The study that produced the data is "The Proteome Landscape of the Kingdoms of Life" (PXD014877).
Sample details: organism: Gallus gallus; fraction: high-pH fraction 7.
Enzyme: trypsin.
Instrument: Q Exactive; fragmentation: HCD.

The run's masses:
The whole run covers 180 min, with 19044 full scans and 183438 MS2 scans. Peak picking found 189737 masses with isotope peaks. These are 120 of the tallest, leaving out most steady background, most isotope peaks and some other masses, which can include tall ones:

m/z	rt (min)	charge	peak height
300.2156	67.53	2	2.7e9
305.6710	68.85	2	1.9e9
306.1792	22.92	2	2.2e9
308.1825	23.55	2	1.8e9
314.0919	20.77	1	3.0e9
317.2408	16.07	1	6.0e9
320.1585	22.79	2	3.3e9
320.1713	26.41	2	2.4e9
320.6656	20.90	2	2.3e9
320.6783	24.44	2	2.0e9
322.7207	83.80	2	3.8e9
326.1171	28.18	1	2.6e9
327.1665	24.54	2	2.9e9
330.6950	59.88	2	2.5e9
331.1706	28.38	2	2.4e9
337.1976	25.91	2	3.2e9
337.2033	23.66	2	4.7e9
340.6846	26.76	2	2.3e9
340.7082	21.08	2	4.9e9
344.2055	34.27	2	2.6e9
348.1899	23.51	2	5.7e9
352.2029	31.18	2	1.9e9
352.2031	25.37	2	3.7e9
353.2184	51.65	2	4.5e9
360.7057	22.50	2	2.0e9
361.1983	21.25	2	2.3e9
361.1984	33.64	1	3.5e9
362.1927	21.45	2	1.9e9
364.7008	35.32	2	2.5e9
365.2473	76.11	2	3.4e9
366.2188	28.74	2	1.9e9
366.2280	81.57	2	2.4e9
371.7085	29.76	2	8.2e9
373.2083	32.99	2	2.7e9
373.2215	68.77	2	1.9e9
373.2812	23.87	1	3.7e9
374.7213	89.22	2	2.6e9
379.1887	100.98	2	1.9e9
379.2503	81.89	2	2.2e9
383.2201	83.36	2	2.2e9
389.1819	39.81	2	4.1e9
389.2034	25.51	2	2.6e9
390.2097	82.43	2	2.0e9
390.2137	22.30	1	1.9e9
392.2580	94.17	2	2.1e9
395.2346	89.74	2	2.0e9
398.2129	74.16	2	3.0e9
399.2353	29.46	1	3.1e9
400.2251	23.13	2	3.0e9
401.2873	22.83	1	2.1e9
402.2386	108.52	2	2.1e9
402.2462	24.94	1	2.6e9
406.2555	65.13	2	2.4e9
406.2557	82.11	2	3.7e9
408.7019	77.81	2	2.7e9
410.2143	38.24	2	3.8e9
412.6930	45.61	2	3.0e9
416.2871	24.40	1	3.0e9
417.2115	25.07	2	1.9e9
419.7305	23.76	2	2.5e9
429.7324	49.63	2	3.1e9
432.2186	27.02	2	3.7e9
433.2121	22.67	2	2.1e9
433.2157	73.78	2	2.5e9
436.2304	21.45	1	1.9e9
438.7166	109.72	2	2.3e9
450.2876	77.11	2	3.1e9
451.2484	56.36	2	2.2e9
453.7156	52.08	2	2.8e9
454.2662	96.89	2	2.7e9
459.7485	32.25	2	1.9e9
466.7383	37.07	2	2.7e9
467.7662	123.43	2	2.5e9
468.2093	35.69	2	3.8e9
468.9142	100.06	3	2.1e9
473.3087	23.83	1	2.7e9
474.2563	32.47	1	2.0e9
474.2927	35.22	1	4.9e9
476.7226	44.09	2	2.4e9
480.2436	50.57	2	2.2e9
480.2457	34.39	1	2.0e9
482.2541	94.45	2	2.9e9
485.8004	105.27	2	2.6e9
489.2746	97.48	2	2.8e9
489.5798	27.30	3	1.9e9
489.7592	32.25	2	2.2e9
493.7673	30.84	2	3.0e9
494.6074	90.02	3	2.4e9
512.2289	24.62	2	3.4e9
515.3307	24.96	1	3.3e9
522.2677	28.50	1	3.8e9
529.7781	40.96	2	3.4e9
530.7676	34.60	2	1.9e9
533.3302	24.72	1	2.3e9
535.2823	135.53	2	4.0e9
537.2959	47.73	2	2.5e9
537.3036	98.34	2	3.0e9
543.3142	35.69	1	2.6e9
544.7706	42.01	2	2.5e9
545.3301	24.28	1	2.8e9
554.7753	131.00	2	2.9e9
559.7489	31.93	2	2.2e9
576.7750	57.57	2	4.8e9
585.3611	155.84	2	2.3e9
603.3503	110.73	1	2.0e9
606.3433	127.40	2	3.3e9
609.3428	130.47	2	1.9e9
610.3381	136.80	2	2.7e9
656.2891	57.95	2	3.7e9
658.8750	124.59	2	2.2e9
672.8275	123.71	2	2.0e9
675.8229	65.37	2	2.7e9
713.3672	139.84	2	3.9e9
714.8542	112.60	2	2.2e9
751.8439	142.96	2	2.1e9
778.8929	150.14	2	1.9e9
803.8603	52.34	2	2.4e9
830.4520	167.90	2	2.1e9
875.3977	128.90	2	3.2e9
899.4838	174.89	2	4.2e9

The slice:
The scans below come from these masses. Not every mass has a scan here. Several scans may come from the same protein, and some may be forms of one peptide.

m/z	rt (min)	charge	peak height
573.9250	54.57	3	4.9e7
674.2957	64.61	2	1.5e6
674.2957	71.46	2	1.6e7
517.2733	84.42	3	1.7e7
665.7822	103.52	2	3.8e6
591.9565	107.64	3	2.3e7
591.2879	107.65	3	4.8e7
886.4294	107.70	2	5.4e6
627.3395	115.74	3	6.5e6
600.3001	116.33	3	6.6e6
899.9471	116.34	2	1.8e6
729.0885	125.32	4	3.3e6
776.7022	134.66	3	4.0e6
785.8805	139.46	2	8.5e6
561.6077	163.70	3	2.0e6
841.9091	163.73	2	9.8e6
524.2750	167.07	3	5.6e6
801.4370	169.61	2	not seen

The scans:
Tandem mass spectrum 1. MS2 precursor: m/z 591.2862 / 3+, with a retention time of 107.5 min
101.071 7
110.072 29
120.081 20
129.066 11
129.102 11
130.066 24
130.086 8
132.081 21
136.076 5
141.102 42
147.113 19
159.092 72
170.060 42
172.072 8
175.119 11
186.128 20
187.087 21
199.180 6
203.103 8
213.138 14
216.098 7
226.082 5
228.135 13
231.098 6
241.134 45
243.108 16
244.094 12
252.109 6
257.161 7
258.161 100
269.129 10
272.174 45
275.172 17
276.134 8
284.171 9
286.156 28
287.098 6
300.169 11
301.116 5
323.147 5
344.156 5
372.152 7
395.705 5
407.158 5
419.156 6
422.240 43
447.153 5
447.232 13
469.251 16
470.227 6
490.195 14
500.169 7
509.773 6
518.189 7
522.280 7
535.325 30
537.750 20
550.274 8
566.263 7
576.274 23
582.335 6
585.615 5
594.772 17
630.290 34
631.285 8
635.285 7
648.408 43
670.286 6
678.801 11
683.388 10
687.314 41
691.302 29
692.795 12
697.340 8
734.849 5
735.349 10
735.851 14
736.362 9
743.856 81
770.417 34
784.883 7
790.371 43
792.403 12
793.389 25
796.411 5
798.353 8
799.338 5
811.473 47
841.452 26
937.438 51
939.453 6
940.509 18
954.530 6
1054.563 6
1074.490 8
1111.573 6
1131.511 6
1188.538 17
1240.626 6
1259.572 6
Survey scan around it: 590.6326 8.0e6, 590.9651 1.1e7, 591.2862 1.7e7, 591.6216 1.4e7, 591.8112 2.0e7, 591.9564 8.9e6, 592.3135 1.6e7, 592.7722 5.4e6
Rank 1: WVLNAGGHFVDENGTR (confident)
Protein: UDP-N-acetylhexosamine pyrophosphorylase (UAP1, A0A8V0YK04)
Labelled peaks:
175.119	y1
447.232	y4
576.274	y5
691.302	y6
790.371	y7
937.438	y8
1074.490	y9
537.750	y9++
1131.511	y10
566.263	y10++
1188.538	y11
594.772	y11++
1259.572	y12
630.290	y12++
687.314	y13++
743.856	y14++
793.389	y15++
286.156	b2
678.801	y13-NH3++
734.849	y14-H2O++
735.349	y14-NH3++
784.883	y15-NH3++
258.161	a2
585.615	parent-NH3+++
101.071	internal AG-CO
129.066	internal AG
172.072	internal NG
216.098	internal EN-CO
226.082	internal EN-H2O
228.135	internal LN
243.108	internal NAG
244.094	internal EN
252.109	internal GGH
301.116	internal ENG
323.147	internal AGGH
110.072	imm(H)
120.081	imm(F)
159.092	imm(W)
735.851	y14-NH3++ isotope

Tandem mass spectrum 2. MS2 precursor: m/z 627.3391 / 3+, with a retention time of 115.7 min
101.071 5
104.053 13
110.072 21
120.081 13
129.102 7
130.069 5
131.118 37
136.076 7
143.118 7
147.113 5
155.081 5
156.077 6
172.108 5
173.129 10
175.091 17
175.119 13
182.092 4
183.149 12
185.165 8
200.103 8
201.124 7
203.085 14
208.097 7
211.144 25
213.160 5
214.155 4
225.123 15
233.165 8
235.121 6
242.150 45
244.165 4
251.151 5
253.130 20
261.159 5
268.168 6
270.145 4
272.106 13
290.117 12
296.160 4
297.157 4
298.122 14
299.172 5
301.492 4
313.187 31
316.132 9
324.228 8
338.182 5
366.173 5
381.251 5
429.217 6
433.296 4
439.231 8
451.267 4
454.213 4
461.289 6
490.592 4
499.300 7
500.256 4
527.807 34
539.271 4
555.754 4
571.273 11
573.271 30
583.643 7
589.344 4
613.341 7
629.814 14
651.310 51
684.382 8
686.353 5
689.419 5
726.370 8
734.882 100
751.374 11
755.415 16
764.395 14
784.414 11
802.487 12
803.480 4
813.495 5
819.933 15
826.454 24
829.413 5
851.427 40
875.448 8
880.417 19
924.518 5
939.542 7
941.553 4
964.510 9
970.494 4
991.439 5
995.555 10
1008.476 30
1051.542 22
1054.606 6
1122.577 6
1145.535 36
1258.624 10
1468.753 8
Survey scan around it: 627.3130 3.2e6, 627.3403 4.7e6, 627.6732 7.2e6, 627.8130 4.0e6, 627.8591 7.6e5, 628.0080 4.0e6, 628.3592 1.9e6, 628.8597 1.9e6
Rank 1: LQAVPLIHQEGNELYR (confident)
Protein: AH receptor-interacting protein (AIP, Q7T048)
Labelled peaks:
175.119	y1
338.182	y2
451.267	y3
751.374	y6
880.417	y7
1008.476	y8
1145.535	y9
573.271	y9++
1258.624	y10
629.814	y10++
686.353	y11++
1468.753	y12
734.882	y12++
784.414	y13++
819.933	y14++
242.150	b2
313.187	b3
726.370	y12-NH3++
875.448	y15-NH3++
225.123	b2-NH3
296.160	b3-NH3
214.155	a2
268.168	internal AVP
299.172	internal QAV
324.228	internal PLI
381.251	internal AVPL
461.289	internal PLIH
589.344	internal PLIHQ
101.071	imm(Q)
110.072	imm(H)
136.076	imm(Y)
Likely also present: MASLSLPDYTR [z=2] - b2 203.085, b3 290.117, y3 439.231, y5 651.310, y6 764.395, y7 851.427, y8 964.510, y9 1051.542, y10 1122.577

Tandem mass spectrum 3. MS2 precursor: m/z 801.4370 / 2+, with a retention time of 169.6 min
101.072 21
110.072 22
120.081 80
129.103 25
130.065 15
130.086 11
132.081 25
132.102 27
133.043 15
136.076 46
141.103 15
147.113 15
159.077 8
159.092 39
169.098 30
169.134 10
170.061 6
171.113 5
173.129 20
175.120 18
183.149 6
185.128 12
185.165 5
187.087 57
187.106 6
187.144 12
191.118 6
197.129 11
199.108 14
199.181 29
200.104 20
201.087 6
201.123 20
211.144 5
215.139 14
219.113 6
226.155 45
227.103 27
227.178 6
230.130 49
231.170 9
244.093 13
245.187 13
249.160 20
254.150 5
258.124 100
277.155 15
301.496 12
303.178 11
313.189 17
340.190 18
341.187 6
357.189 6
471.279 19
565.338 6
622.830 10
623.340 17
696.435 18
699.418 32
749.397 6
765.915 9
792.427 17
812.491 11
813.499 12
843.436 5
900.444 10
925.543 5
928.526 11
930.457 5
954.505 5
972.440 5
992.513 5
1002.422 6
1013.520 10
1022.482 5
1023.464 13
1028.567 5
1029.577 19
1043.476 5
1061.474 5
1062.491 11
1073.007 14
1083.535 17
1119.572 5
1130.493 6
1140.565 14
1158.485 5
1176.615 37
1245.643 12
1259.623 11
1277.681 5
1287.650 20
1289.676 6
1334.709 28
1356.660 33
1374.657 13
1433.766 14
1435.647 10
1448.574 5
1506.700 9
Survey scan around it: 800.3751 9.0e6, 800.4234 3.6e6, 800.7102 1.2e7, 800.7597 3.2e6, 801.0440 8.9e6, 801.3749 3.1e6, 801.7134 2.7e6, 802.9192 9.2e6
Rank 1: no confident match

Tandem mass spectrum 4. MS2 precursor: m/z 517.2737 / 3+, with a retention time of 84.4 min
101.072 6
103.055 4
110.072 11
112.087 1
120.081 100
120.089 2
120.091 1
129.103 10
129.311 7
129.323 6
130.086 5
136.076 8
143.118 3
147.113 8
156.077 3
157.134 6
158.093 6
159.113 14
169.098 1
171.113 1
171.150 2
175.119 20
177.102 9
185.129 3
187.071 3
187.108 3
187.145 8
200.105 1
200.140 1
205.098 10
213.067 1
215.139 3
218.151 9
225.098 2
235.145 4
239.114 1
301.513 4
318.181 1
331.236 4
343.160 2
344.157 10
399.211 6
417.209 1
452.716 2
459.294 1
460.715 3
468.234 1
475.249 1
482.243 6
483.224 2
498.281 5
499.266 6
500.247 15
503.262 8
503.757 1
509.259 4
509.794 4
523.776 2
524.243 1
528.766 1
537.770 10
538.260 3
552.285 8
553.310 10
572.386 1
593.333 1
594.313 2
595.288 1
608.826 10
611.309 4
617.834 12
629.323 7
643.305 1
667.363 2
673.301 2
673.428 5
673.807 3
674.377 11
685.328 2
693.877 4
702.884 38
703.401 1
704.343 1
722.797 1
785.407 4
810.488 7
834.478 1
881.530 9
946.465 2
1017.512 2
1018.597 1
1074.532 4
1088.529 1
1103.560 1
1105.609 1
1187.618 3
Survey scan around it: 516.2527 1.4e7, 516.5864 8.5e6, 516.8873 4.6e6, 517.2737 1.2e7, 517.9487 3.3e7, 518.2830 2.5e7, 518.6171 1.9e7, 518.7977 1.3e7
Rank 1: no reliable match

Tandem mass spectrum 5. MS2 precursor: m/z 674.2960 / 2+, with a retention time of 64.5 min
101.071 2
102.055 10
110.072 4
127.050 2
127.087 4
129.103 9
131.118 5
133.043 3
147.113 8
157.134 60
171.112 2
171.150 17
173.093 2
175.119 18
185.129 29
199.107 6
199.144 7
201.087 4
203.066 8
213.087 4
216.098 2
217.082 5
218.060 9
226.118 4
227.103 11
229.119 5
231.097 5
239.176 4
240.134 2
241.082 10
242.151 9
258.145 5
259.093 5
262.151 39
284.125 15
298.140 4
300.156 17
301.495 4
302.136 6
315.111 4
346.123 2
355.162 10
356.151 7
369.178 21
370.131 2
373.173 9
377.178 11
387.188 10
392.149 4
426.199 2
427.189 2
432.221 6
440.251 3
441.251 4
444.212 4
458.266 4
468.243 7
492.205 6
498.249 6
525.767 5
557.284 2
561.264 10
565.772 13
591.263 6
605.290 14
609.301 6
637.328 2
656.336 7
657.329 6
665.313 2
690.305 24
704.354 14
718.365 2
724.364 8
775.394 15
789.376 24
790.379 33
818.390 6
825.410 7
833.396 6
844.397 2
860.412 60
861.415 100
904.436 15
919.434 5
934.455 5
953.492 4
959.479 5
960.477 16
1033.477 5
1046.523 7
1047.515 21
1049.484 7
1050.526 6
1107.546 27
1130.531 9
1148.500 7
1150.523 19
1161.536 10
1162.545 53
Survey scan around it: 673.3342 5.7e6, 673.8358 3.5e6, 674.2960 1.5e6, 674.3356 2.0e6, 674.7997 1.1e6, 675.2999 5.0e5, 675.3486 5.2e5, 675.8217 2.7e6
Rank 1: C[Carbamidomethyl]GPEEAVLDDSR (confident)
Protein: AH receptor-interacting protein (AIP, Q7T048)
Labelled peaks:
175.119	y1
262.151	y2
377.178	y3
492.205	y4
605.290	y5
704.354	y6
775.394	y7
904.436	y8
1033.477	y9
1130.531	y10
565.772	y10++
218.060	b2
315.111	b3
444.212	y8-NH3++
133.043	a1
102.055	imm(E)
Likely also present: AIDSVAVEEQER [z=2] - b2 185.129, b3 300.156, b4 387.188, y3 432.221, y4 561.264, y5 690.305, y6 789.376, y7 860.412, y8 959.479, y10 1161.536

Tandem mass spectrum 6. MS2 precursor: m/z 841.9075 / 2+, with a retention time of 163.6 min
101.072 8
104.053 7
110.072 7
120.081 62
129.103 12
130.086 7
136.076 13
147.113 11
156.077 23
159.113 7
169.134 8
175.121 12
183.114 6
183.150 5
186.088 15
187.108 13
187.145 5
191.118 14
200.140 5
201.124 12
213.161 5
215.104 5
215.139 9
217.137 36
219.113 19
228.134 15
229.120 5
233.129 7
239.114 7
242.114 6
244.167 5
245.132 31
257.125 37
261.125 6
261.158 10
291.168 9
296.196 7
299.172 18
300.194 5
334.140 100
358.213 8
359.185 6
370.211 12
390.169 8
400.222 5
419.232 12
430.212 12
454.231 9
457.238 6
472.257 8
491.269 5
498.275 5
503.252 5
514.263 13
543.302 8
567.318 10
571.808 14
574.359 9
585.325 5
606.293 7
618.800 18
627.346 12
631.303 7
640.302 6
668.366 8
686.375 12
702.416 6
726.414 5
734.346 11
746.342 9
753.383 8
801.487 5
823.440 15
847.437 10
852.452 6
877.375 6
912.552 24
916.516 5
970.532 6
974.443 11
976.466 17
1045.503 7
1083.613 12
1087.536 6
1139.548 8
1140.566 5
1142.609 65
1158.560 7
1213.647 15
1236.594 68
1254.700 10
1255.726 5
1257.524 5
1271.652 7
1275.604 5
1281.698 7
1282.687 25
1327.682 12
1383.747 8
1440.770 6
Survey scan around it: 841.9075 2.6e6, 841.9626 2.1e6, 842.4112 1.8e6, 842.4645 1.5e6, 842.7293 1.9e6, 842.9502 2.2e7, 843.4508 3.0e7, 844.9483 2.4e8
Rank 1: FADLPYELQDMVNK (confident)
Protein: Tight junction associated protein 1 (TJAP1, A0A8V0Y550)
Labelled peaks:
147.113	y1
261.158	y2
491.269	y4
606.293	y5
734.346	y6
847.437	y7
1139.548	y9
1236.594	y10
618.800	y10++
219.113	b2
334.140	b3
129.103	y1-H2O
130.086	y1-NH3
191.118	a2
390.169	internal PYE
503.252	internal LPYE
746.342	internal PYELQD
101.072	imm(Q)
104.053	imm(M)
120.081	imm(F)
136.076	imm(Y)

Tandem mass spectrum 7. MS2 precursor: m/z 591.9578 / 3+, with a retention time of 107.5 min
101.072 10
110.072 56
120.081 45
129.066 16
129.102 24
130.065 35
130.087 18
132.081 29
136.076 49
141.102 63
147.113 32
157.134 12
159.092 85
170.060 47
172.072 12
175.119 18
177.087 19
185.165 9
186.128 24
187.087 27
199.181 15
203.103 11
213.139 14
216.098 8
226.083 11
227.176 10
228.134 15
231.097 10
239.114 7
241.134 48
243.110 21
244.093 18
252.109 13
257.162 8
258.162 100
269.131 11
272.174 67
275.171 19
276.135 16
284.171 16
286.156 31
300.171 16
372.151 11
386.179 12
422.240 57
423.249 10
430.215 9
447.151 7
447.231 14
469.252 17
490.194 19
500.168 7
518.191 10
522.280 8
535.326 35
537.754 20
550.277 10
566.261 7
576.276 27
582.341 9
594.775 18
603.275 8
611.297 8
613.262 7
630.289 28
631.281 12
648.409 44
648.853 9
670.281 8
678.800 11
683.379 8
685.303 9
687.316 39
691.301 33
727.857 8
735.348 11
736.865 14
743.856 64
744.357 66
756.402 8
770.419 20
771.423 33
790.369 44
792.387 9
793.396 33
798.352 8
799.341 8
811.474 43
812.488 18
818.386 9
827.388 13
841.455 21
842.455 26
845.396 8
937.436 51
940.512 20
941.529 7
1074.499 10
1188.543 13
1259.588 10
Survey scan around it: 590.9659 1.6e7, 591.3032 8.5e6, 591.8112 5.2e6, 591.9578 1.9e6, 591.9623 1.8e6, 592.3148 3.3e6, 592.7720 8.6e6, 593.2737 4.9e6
Rank 1: WVLNAGGHFVDENGTR selected as M+2 (confident)
Protein: UDP-N-acetylhexosamine pyrophosphorylase (UAP1, A0A8V0YK04)
Labelled peaks:
175.119	y1
447.231	y4
576.276	y5
691.301	y6
790.369	y7
937.436	y8
1074.499	y9
537.754	y9++
566.261	y10++
1188.543	y11
594.775	y11++
1259.588	y12
630.289	y12++
687.316	y13++
743.856	y14++
793.396	y15++
286.156	b2
678.800	y13-NH3++
735.348	y14-NH3++
258.162	a2
243.110	internal NAG
252.109	internal GGH
110.072	imm(H)
120.081	imm(F)
159.092	imm(W)
744.357	y14++ isotope

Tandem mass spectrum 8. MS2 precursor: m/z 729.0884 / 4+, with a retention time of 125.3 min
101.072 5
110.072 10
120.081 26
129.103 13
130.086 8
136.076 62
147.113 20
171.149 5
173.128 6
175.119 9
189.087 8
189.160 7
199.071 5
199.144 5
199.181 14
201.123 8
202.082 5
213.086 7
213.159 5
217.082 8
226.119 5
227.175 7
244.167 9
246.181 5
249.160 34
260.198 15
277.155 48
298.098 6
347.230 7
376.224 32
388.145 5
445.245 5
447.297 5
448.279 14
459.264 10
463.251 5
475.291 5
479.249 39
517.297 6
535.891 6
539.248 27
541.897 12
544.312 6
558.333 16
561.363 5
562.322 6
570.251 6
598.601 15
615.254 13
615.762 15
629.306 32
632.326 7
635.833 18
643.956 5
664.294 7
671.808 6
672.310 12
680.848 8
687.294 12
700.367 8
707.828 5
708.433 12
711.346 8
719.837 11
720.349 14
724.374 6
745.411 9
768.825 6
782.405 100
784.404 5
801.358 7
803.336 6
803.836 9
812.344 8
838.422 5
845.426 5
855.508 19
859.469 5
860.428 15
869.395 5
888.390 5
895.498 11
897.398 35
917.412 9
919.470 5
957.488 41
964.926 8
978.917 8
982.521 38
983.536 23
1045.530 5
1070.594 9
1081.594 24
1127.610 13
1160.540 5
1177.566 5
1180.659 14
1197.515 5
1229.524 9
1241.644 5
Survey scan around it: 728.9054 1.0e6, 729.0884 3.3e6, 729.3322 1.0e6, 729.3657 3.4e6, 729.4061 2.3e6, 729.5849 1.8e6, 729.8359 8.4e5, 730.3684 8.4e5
Rank 1: HC[Carbamidomethyl]C[Carbamidomethyl]SIAQLHEHYSLGYPDLDELQK (probable)
Protein: AH receptor-interacting protein (AIP, Q7T048)
Labelled peaks:
147.113	y1
517.297	y4
632.326	y5
745.411	y6
860.428	y7
957.488	y8
479.249	y8++
1177.566	y10
298.098	b2
687.294	b11++
768.825	b12++
812.344	b13++
541.897	b13+++
897.398	b15++
598.601	b15+++
978.917	b16++
129.103	y1-H2O
130.086	y1-NH3
1160.540	y10-NH3
803.336	b13-H2O++
803.836	b13-NH3++
888.390	b15-H2O++
101.072	imm(Q)
110.072	imm(H)
136.076	imm(Y)
Likely also present: DTNGSQFFITTVK [z=2] - b2 217.082, y2 246.181, y3 347.230, b4 388.145, y4 448.279, y5 561.363, y6 708.433, y9 1070.594, y10 1127.610

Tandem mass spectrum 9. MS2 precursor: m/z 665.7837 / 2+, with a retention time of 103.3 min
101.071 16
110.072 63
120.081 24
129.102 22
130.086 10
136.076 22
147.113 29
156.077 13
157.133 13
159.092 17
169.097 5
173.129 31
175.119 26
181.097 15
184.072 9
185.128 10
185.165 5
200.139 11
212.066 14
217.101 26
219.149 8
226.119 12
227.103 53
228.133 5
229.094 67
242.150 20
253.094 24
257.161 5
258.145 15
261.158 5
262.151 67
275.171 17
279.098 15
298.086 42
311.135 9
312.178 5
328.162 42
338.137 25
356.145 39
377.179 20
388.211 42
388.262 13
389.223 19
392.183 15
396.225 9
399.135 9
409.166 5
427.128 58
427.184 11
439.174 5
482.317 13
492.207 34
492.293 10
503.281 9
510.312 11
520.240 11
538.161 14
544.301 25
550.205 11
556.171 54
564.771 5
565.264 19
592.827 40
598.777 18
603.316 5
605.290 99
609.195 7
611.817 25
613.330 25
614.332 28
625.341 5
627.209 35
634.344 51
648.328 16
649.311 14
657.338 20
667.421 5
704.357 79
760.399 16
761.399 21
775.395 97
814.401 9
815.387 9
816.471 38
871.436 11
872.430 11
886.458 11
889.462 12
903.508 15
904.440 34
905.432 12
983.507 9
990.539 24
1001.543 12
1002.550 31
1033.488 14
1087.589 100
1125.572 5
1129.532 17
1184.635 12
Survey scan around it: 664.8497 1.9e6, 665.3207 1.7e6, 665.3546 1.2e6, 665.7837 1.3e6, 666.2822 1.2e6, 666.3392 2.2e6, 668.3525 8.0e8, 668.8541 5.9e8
Relative to scan 5, this peptide measures about 17.02 Da lighter. Recurring here: scan 5's y2, y3, y4, y5, y6, y7, y8 and y9. Shifted by that mass: that scan's b3 to 298.086.
Rank 1: C[Pyro-carbamidomethyl]GPEEAVLDDSR (likely)
Protein: AH receptor-interacting protein (AIP, Q7T048), if the peptide is right
Labelled peaks:
175.119	y1
262.151	y2
377.179	y3
492.207	y4
605.290	y5
704.357	y6
775.395	y7
904.440	y8
1033.488	y9
298.086	b3
427.128	b4
556.171	b5
627.209	b6
538.161	b5-H2O
609.195	b6-H2O
399.135	a4
338.137	internal PEE-H2O
356.145	internal PEE
427.184	internal PEEA

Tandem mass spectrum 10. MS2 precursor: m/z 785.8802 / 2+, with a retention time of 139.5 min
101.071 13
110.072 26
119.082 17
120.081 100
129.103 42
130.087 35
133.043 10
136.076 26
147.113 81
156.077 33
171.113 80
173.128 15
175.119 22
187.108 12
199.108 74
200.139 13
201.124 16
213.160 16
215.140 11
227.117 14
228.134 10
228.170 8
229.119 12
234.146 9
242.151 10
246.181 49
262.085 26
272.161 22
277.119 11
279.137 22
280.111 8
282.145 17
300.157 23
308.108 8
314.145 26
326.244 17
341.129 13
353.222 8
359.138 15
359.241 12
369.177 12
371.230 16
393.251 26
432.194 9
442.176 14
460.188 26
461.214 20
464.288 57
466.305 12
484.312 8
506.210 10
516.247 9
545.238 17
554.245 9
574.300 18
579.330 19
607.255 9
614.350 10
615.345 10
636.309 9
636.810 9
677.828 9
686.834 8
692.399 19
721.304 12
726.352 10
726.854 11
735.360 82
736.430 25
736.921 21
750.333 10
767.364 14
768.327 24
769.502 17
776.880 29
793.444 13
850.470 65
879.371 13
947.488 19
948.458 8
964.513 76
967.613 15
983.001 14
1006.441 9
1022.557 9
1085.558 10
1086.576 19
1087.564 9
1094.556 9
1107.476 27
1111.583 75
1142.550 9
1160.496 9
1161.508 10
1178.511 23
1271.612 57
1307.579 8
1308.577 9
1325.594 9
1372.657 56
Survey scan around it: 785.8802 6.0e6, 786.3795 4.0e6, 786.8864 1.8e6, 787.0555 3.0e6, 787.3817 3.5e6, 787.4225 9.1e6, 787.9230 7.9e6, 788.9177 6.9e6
Rank 1: TPTC[Carbamidomethyl]FNGTLDAFVK (confident)
Protein: Mitochondrial glutathione transporter SLC25A39 (SLC25A39, A0A8V1A7V9)
Labelled peaks:
147.113	y1
246.181	y2
393.251	y3
464.288	y4
692.399	y6
793.444	y7
850.470	y8
964.513	y9
1111.583	y10
1271.612	y11
636.309	y11++
1372.657	y12
686.834	y12++
735.360	y13++
199.108	b2
300.157	b3
460.188	b4
607.255	b5
721.304	b6
879.371	b8
1107.476	b10
1178.511	b11
1325.594	b12
129.103	y1-H2O
130.087	y1-NH3
228.170	y2-H2O
947.488	y9-NH3
1094.556	y10-NH3
677.828	y12-H2O++
726.352	y13-H2O++
726.854	y13-NH3++
282.145	b3-H2O
442.176	b4-H2O
1160.496	b11-H2O
1307.579	b12-H2O
171.113	a2
272.161	a3
432.194	a4
776.880	parent-H2O++
201.124	internal LD-CO
215.140	internal TL
229.119	internal LD
262.085	internal TC[Carbamidomethyl]
280.111	internal C[Carbamidomethyl]F-CO
308.108	internal C[Carbamidomethyl]F
341.129	internal PTC[Carbamidomethyl]-H2O
359.138	internal PTC[Carbamidomethyl]
506.210	internal PTC[Carbamidomethyl]F
120.081	imm(F)
133.043	imm(C(cam))
636.810	y11++ isotope
1161.508	b11-H2O isotope
1308.577	b12-H2O isotope

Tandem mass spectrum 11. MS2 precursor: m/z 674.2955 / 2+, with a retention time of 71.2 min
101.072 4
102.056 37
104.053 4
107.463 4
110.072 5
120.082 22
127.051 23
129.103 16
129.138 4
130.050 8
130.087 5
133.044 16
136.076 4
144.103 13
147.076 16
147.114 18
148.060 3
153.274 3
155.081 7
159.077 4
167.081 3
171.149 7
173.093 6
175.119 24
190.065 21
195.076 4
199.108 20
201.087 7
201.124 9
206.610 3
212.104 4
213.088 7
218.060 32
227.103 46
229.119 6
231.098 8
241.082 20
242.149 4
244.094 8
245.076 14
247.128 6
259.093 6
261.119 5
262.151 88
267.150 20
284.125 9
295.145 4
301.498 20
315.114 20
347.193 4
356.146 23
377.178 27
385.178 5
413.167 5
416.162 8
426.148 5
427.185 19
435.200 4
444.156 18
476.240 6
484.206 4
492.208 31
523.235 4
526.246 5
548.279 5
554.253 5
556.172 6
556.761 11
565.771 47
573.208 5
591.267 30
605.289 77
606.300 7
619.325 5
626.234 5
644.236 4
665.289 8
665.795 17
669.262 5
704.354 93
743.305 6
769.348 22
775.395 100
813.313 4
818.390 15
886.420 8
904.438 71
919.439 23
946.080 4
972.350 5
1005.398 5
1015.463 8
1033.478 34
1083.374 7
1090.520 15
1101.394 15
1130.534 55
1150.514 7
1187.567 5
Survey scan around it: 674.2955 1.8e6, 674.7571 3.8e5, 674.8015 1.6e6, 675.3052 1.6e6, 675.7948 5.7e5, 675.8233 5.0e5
The same precursor as scan 5, but 7 min later. Shared peaks include that scan's y4, y5, y6, y7, y8, y9, y10 and y10++.
Rank 1: C[Carbamidomethyl]GPEEAVLDDSR (confident)
Protein: AH receptor-interacting protein (AIP, Q7T048)
Labelled peaks:
175.119	y1
262.151	y2
377.178	y3
492.208	y4
605.289	y5
704.354	y6
775.395	y7
904.438	y8
1033.478	y9
1130.534	y10
565.771	y10++
1187.567	y11
218.060	b2
315.114	b3
444.156	b4
644.236	b6
743.305	b7
886.420	y8-H2O
1015.463	y9-H2O
556.761	y10-H2O++
426.148	b4-H2O
133.044	a1
190.065	a2
416.162	a4
665.289	parent-H2O++
155.081	internal GP
173.093	internal EA-CO
199.108	internal PE-CO
201.087	internal EA
201.124	internal LD-CO
227.103	internal PE
229.119	internal LD
231.098	internal EE-CO
241.082	internal EE-H2O
259.093	internal EE
284.125	internal GPE
356.146	internal PEE
413.167	internal GPEE
427.185	internal PEEA
102.056	imm(E)

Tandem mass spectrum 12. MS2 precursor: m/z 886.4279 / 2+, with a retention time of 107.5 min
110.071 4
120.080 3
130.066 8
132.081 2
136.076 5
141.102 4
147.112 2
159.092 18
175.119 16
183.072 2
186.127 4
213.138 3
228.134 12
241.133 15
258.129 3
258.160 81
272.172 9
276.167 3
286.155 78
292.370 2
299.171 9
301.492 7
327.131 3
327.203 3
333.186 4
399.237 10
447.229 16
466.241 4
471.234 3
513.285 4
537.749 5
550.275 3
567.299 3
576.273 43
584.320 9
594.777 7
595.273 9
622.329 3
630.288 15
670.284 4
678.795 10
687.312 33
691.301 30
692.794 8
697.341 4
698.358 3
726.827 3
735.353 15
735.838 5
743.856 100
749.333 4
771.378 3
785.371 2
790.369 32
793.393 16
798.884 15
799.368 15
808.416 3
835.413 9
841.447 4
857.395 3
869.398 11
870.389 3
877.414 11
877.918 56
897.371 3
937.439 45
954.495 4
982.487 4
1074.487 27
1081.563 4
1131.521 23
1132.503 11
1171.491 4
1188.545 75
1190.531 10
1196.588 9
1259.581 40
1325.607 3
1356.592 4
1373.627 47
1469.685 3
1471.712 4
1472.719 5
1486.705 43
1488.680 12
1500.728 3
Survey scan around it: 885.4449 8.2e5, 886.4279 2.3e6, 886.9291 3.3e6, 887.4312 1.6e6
Same neutral mass as scan 1, in a different charge state and at about the same time. Shared peaks include scan 1's y10, y11, y11++, y12, y12++, y13++, y14++ and y15++.
Rank 1: WVLNAGGHFVDENGTR (confident)
Protein: UDP-N-acetylhexosamine pyrophosphorylase (UAP1, A0A8V0YK04)
Labelled peaks:
175.119	y1
276.167	y2
333.186	y3
447.229	y4
576.273	y5
691.301	y6
790.369	y7
937.439	y8
1074.487	y9
537.749	y9++
1131.521	y10
1188.545	y11
594.777	y11++
1259.581	y12
630.288	y12++
1373.627	y13
687.312	y13++
1486.705	y14
743.856	y14++
793.393	y15++
286.155	b2
399.237	b3
513.285	b4
584.320	b5
698.358	b7
835.413	b8
982.487	b9
1081.563	b10
1196.588	b11
1325.607	b12
799.368	b15++
1171.491	y11-NH3
1356.592	y13-NH3
678.795	y13-NH3++
1469.685	y14-NH3
735.353	y14-NH3++
567.299	b5-NH3
258.160	a2
954.495	a9
877.414	parent-H2O++
877.918	parent-NH3++
228.134	internal LN
299.171	internal LNA
327.203	internal VLN
110.071	imm(H)
120.080	imm(F)
159.092	imm(W)
595.273	y11++ isotope

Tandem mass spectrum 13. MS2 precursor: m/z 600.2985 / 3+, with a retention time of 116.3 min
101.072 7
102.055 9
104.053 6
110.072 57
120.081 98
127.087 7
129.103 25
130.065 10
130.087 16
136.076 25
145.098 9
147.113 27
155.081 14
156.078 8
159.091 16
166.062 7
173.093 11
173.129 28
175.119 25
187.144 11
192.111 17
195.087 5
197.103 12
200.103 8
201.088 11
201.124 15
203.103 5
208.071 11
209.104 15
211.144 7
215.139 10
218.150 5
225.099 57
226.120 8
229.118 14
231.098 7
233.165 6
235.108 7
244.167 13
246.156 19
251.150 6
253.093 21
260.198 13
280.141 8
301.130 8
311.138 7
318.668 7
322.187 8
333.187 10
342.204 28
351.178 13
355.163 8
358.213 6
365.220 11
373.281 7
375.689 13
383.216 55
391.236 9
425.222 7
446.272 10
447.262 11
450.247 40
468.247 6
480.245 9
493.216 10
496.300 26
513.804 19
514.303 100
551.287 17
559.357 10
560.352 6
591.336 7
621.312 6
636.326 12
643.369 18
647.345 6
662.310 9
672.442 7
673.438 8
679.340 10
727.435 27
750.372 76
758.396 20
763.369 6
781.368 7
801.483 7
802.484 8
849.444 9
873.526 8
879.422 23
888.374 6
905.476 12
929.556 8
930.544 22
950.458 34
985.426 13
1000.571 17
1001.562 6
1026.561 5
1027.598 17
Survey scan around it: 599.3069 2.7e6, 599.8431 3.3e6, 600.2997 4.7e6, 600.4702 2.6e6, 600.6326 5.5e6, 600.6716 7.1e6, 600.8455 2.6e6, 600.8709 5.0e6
Rank 1: AHAAVWNVAEAQADFAK (confident)
Protein: AH receptor-interacting protein (AIP, Q7T048)
Labelled peaks:
147.113	y1
218.150	y2
365.220	y3
480.245	y4
551.287	y5
679.340	y6
879.422	y8
950.458	y9
209.104	b2
280.141	b3
351.178	b4
450.247	b5
636.326	b6
318.668	b6++
750.372	b7
375.689	b7++
849.444	b8
425.222	b8++
129.103	y1-H2O
130.087	y1-NH3
201.124	y2-NH3
662.310	y6-NH3
101.072	imm(Q)
102.055	imm(E)
110.072	imm(H)
120.081	imm(F)
159.091	imm(W)
Likely also present: ATPGAELLLGTR [z=2] - b2 173.093, y1 175.119, y3 333.187, y4 446.272, y5 559.357, y6 672.442, y7 801.483

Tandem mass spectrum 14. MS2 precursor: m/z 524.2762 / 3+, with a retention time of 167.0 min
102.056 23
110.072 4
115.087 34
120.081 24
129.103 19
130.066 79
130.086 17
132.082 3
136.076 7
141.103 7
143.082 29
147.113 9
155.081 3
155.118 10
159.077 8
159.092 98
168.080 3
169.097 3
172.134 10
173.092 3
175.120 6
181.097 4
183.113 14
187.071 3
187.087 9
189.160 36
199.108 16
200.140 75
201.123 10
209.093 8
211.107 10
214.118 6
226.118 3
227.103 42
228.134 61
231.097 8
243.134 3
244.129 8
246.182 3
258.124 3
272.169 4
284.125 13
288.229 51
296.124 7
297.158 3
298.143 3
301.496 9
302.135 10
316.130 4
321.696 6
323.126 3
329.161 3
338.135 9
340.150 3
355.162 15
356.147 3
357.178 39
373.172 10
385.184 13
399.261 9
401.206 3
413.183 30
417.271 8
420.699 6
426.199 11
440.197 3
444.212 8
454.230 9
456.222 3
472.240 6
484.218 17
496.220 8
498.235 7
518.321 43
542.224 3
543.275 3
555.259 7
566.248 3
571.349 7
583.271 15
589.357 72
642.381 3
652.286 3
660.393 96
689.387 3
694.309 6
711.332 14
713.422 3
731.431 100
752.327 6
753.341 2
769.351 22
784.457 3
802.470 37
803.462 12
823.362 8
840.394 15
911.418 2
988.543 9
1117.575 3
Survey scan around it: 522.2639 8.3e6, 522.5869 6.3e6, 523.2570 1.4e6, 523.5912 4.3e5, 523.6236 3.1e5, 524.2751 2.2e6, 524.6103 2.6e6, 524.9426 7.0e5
Rank 1: TAEAAPMDLNSPILK (unlikely)
Labelled peaks:
147.113	y1
173.092	b2
302.135	b3
373.172	b4
444.212	b5
129.103	y1-H2O
130.086	y1-NH3
155.081	b2-H2O
284.125	b3-H2O
355.162	b4-H2O
426.199	b5-H2O
102.056	imm(E)

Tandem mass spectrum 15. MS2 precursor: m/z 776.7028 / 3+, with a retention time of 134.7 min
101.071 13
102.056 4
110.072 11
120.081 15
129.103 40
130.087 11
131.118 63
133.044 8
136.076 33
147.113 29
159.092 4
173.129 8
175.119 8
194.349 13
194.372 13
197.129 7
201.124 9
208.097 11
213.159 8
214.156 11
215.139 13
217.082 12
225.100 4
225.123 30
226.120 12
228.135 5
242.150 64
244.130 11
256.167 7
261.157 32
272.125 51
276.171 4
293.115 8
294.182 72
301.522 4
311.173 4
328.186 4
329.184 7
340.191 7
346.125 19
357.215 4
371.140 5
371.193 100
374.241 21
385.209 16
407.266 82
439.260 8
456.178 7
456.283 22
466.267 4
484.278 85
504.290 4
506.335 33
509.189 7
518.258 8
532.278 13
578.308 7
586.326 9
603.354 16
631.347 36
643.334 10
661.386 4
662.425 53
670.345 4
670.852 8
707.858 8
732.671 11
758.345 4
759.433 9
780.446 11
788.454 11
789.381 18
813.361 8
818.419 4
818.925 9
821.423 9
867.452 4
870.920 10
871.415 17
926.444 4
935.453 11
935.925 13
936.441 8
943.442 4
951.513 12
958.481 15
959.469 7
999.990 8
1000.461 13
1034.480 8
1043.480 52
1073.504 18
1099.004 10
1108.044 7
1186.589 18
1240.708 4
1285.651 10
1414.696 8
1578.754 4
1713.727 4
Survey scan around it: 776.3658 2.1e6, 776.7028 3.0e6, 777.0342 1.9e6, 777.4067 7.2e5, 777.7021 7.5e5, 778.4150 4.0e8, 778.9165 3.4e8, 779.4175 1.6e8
Rank 1: LQSEEYYEVLDHC[Carbamidomethyl]SSILNK selected as M+1 (confident)
Protein: AH receptor-interacting protein (AIP, Q7T048)
Labelled peaks:
147.113	y1
261.157	y2
374.241	y3
661.386	y6
821.423	y7
958.481	y8
1073.504	y9
1186.589	y10
1285.651	y11
643.334	y11++
1414.696	y12
707.858	y12++
789.381	y13++
870.920	y14++
935.453	y15++
1043.480	y17++
242.150	b2
329.184	b3
129.103	y1-H2O
130.087	y1-NH3
244.130	y2-NH3
357.215	y3-NH3
926.444	y15-H2O++
1034.480	y17-H2O++
1099.004	y18-NH3++
225.123	b2-NH3
311.173	b3-H2O
214.156	a2
328.186	internal VLD
346.125	internal SEE
456.178	internal EYY
509.189	internal SEEY
101.071	imm(Q)
102.056	imm(E)
110.072	imm(H)
133.044	imm(C(cam))
136.076	imm(Y)
871.415	y14++ isotope

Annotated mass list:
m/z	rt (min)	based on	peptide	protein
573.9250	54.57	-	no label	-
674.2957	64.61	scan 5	C[Carbamidomethyl]GPEEAVLDDSR	AIP
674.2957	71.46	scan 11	C[Carbamidomethyl]GPEEAVLDDSR	AIP
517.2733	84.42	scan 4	no label	-
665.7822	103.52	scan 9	C[Pyro-carbamidomethyl]GPEEAVLDDSR (uncertain)	AIP, if the peptide is right
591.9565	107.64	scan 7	WVLNAGGHFVDENGTR selected as M+2	UAP1
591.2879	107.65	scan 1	WVLNAGGHFVDENGTR	UAP1
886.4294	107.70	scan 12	WVLNAGGHFVDENGTR	UAP1
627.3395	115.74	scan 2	LQAVPLIHQEGNELYR	AIP
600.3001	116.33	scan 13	AHAAVWNVAEAQADFAK	AIP
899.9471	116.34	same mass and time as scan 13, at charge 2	AHAAVWNVAEAQADFAK	AIP
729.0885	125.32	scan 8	HC[Carbamidomethyl]C[Carbamidomethyl]SIAQLHEHYSLGYPDLDELQK	AIP
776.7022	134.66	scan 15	LQSEEYYEVLDHC[Carbamidomethyl]SSILNK selected as M+1	AIP
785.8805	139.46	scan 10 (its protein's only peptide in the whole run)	TPTC[Carbamidomethyl]FNGTLDAFVK	SLC25A39 (rests on one peptide)
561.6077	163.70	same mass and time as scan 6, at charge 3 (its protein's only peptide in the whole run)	FADLPYELQDMVNK	TJAP1 (rests on one peptide)
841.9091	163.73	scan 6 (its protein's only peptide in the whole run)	FADLPYELQDMVNK	TJAP1 (rests on one peptide)
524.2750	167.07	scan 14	TAEAAPMDLNSPILK (only a guess)	-
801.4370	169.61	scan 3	no label	-

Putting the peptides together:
- Scans 2, 5, 8, 11, 13 and 15: 5 peptides of AH receptor-interacting protein (AIP, Q7T048). These scans cover residues 40-51, 117-140, 173-188, 239-257 and 271-287 of its 327 residues. Scan 9 may belong here too.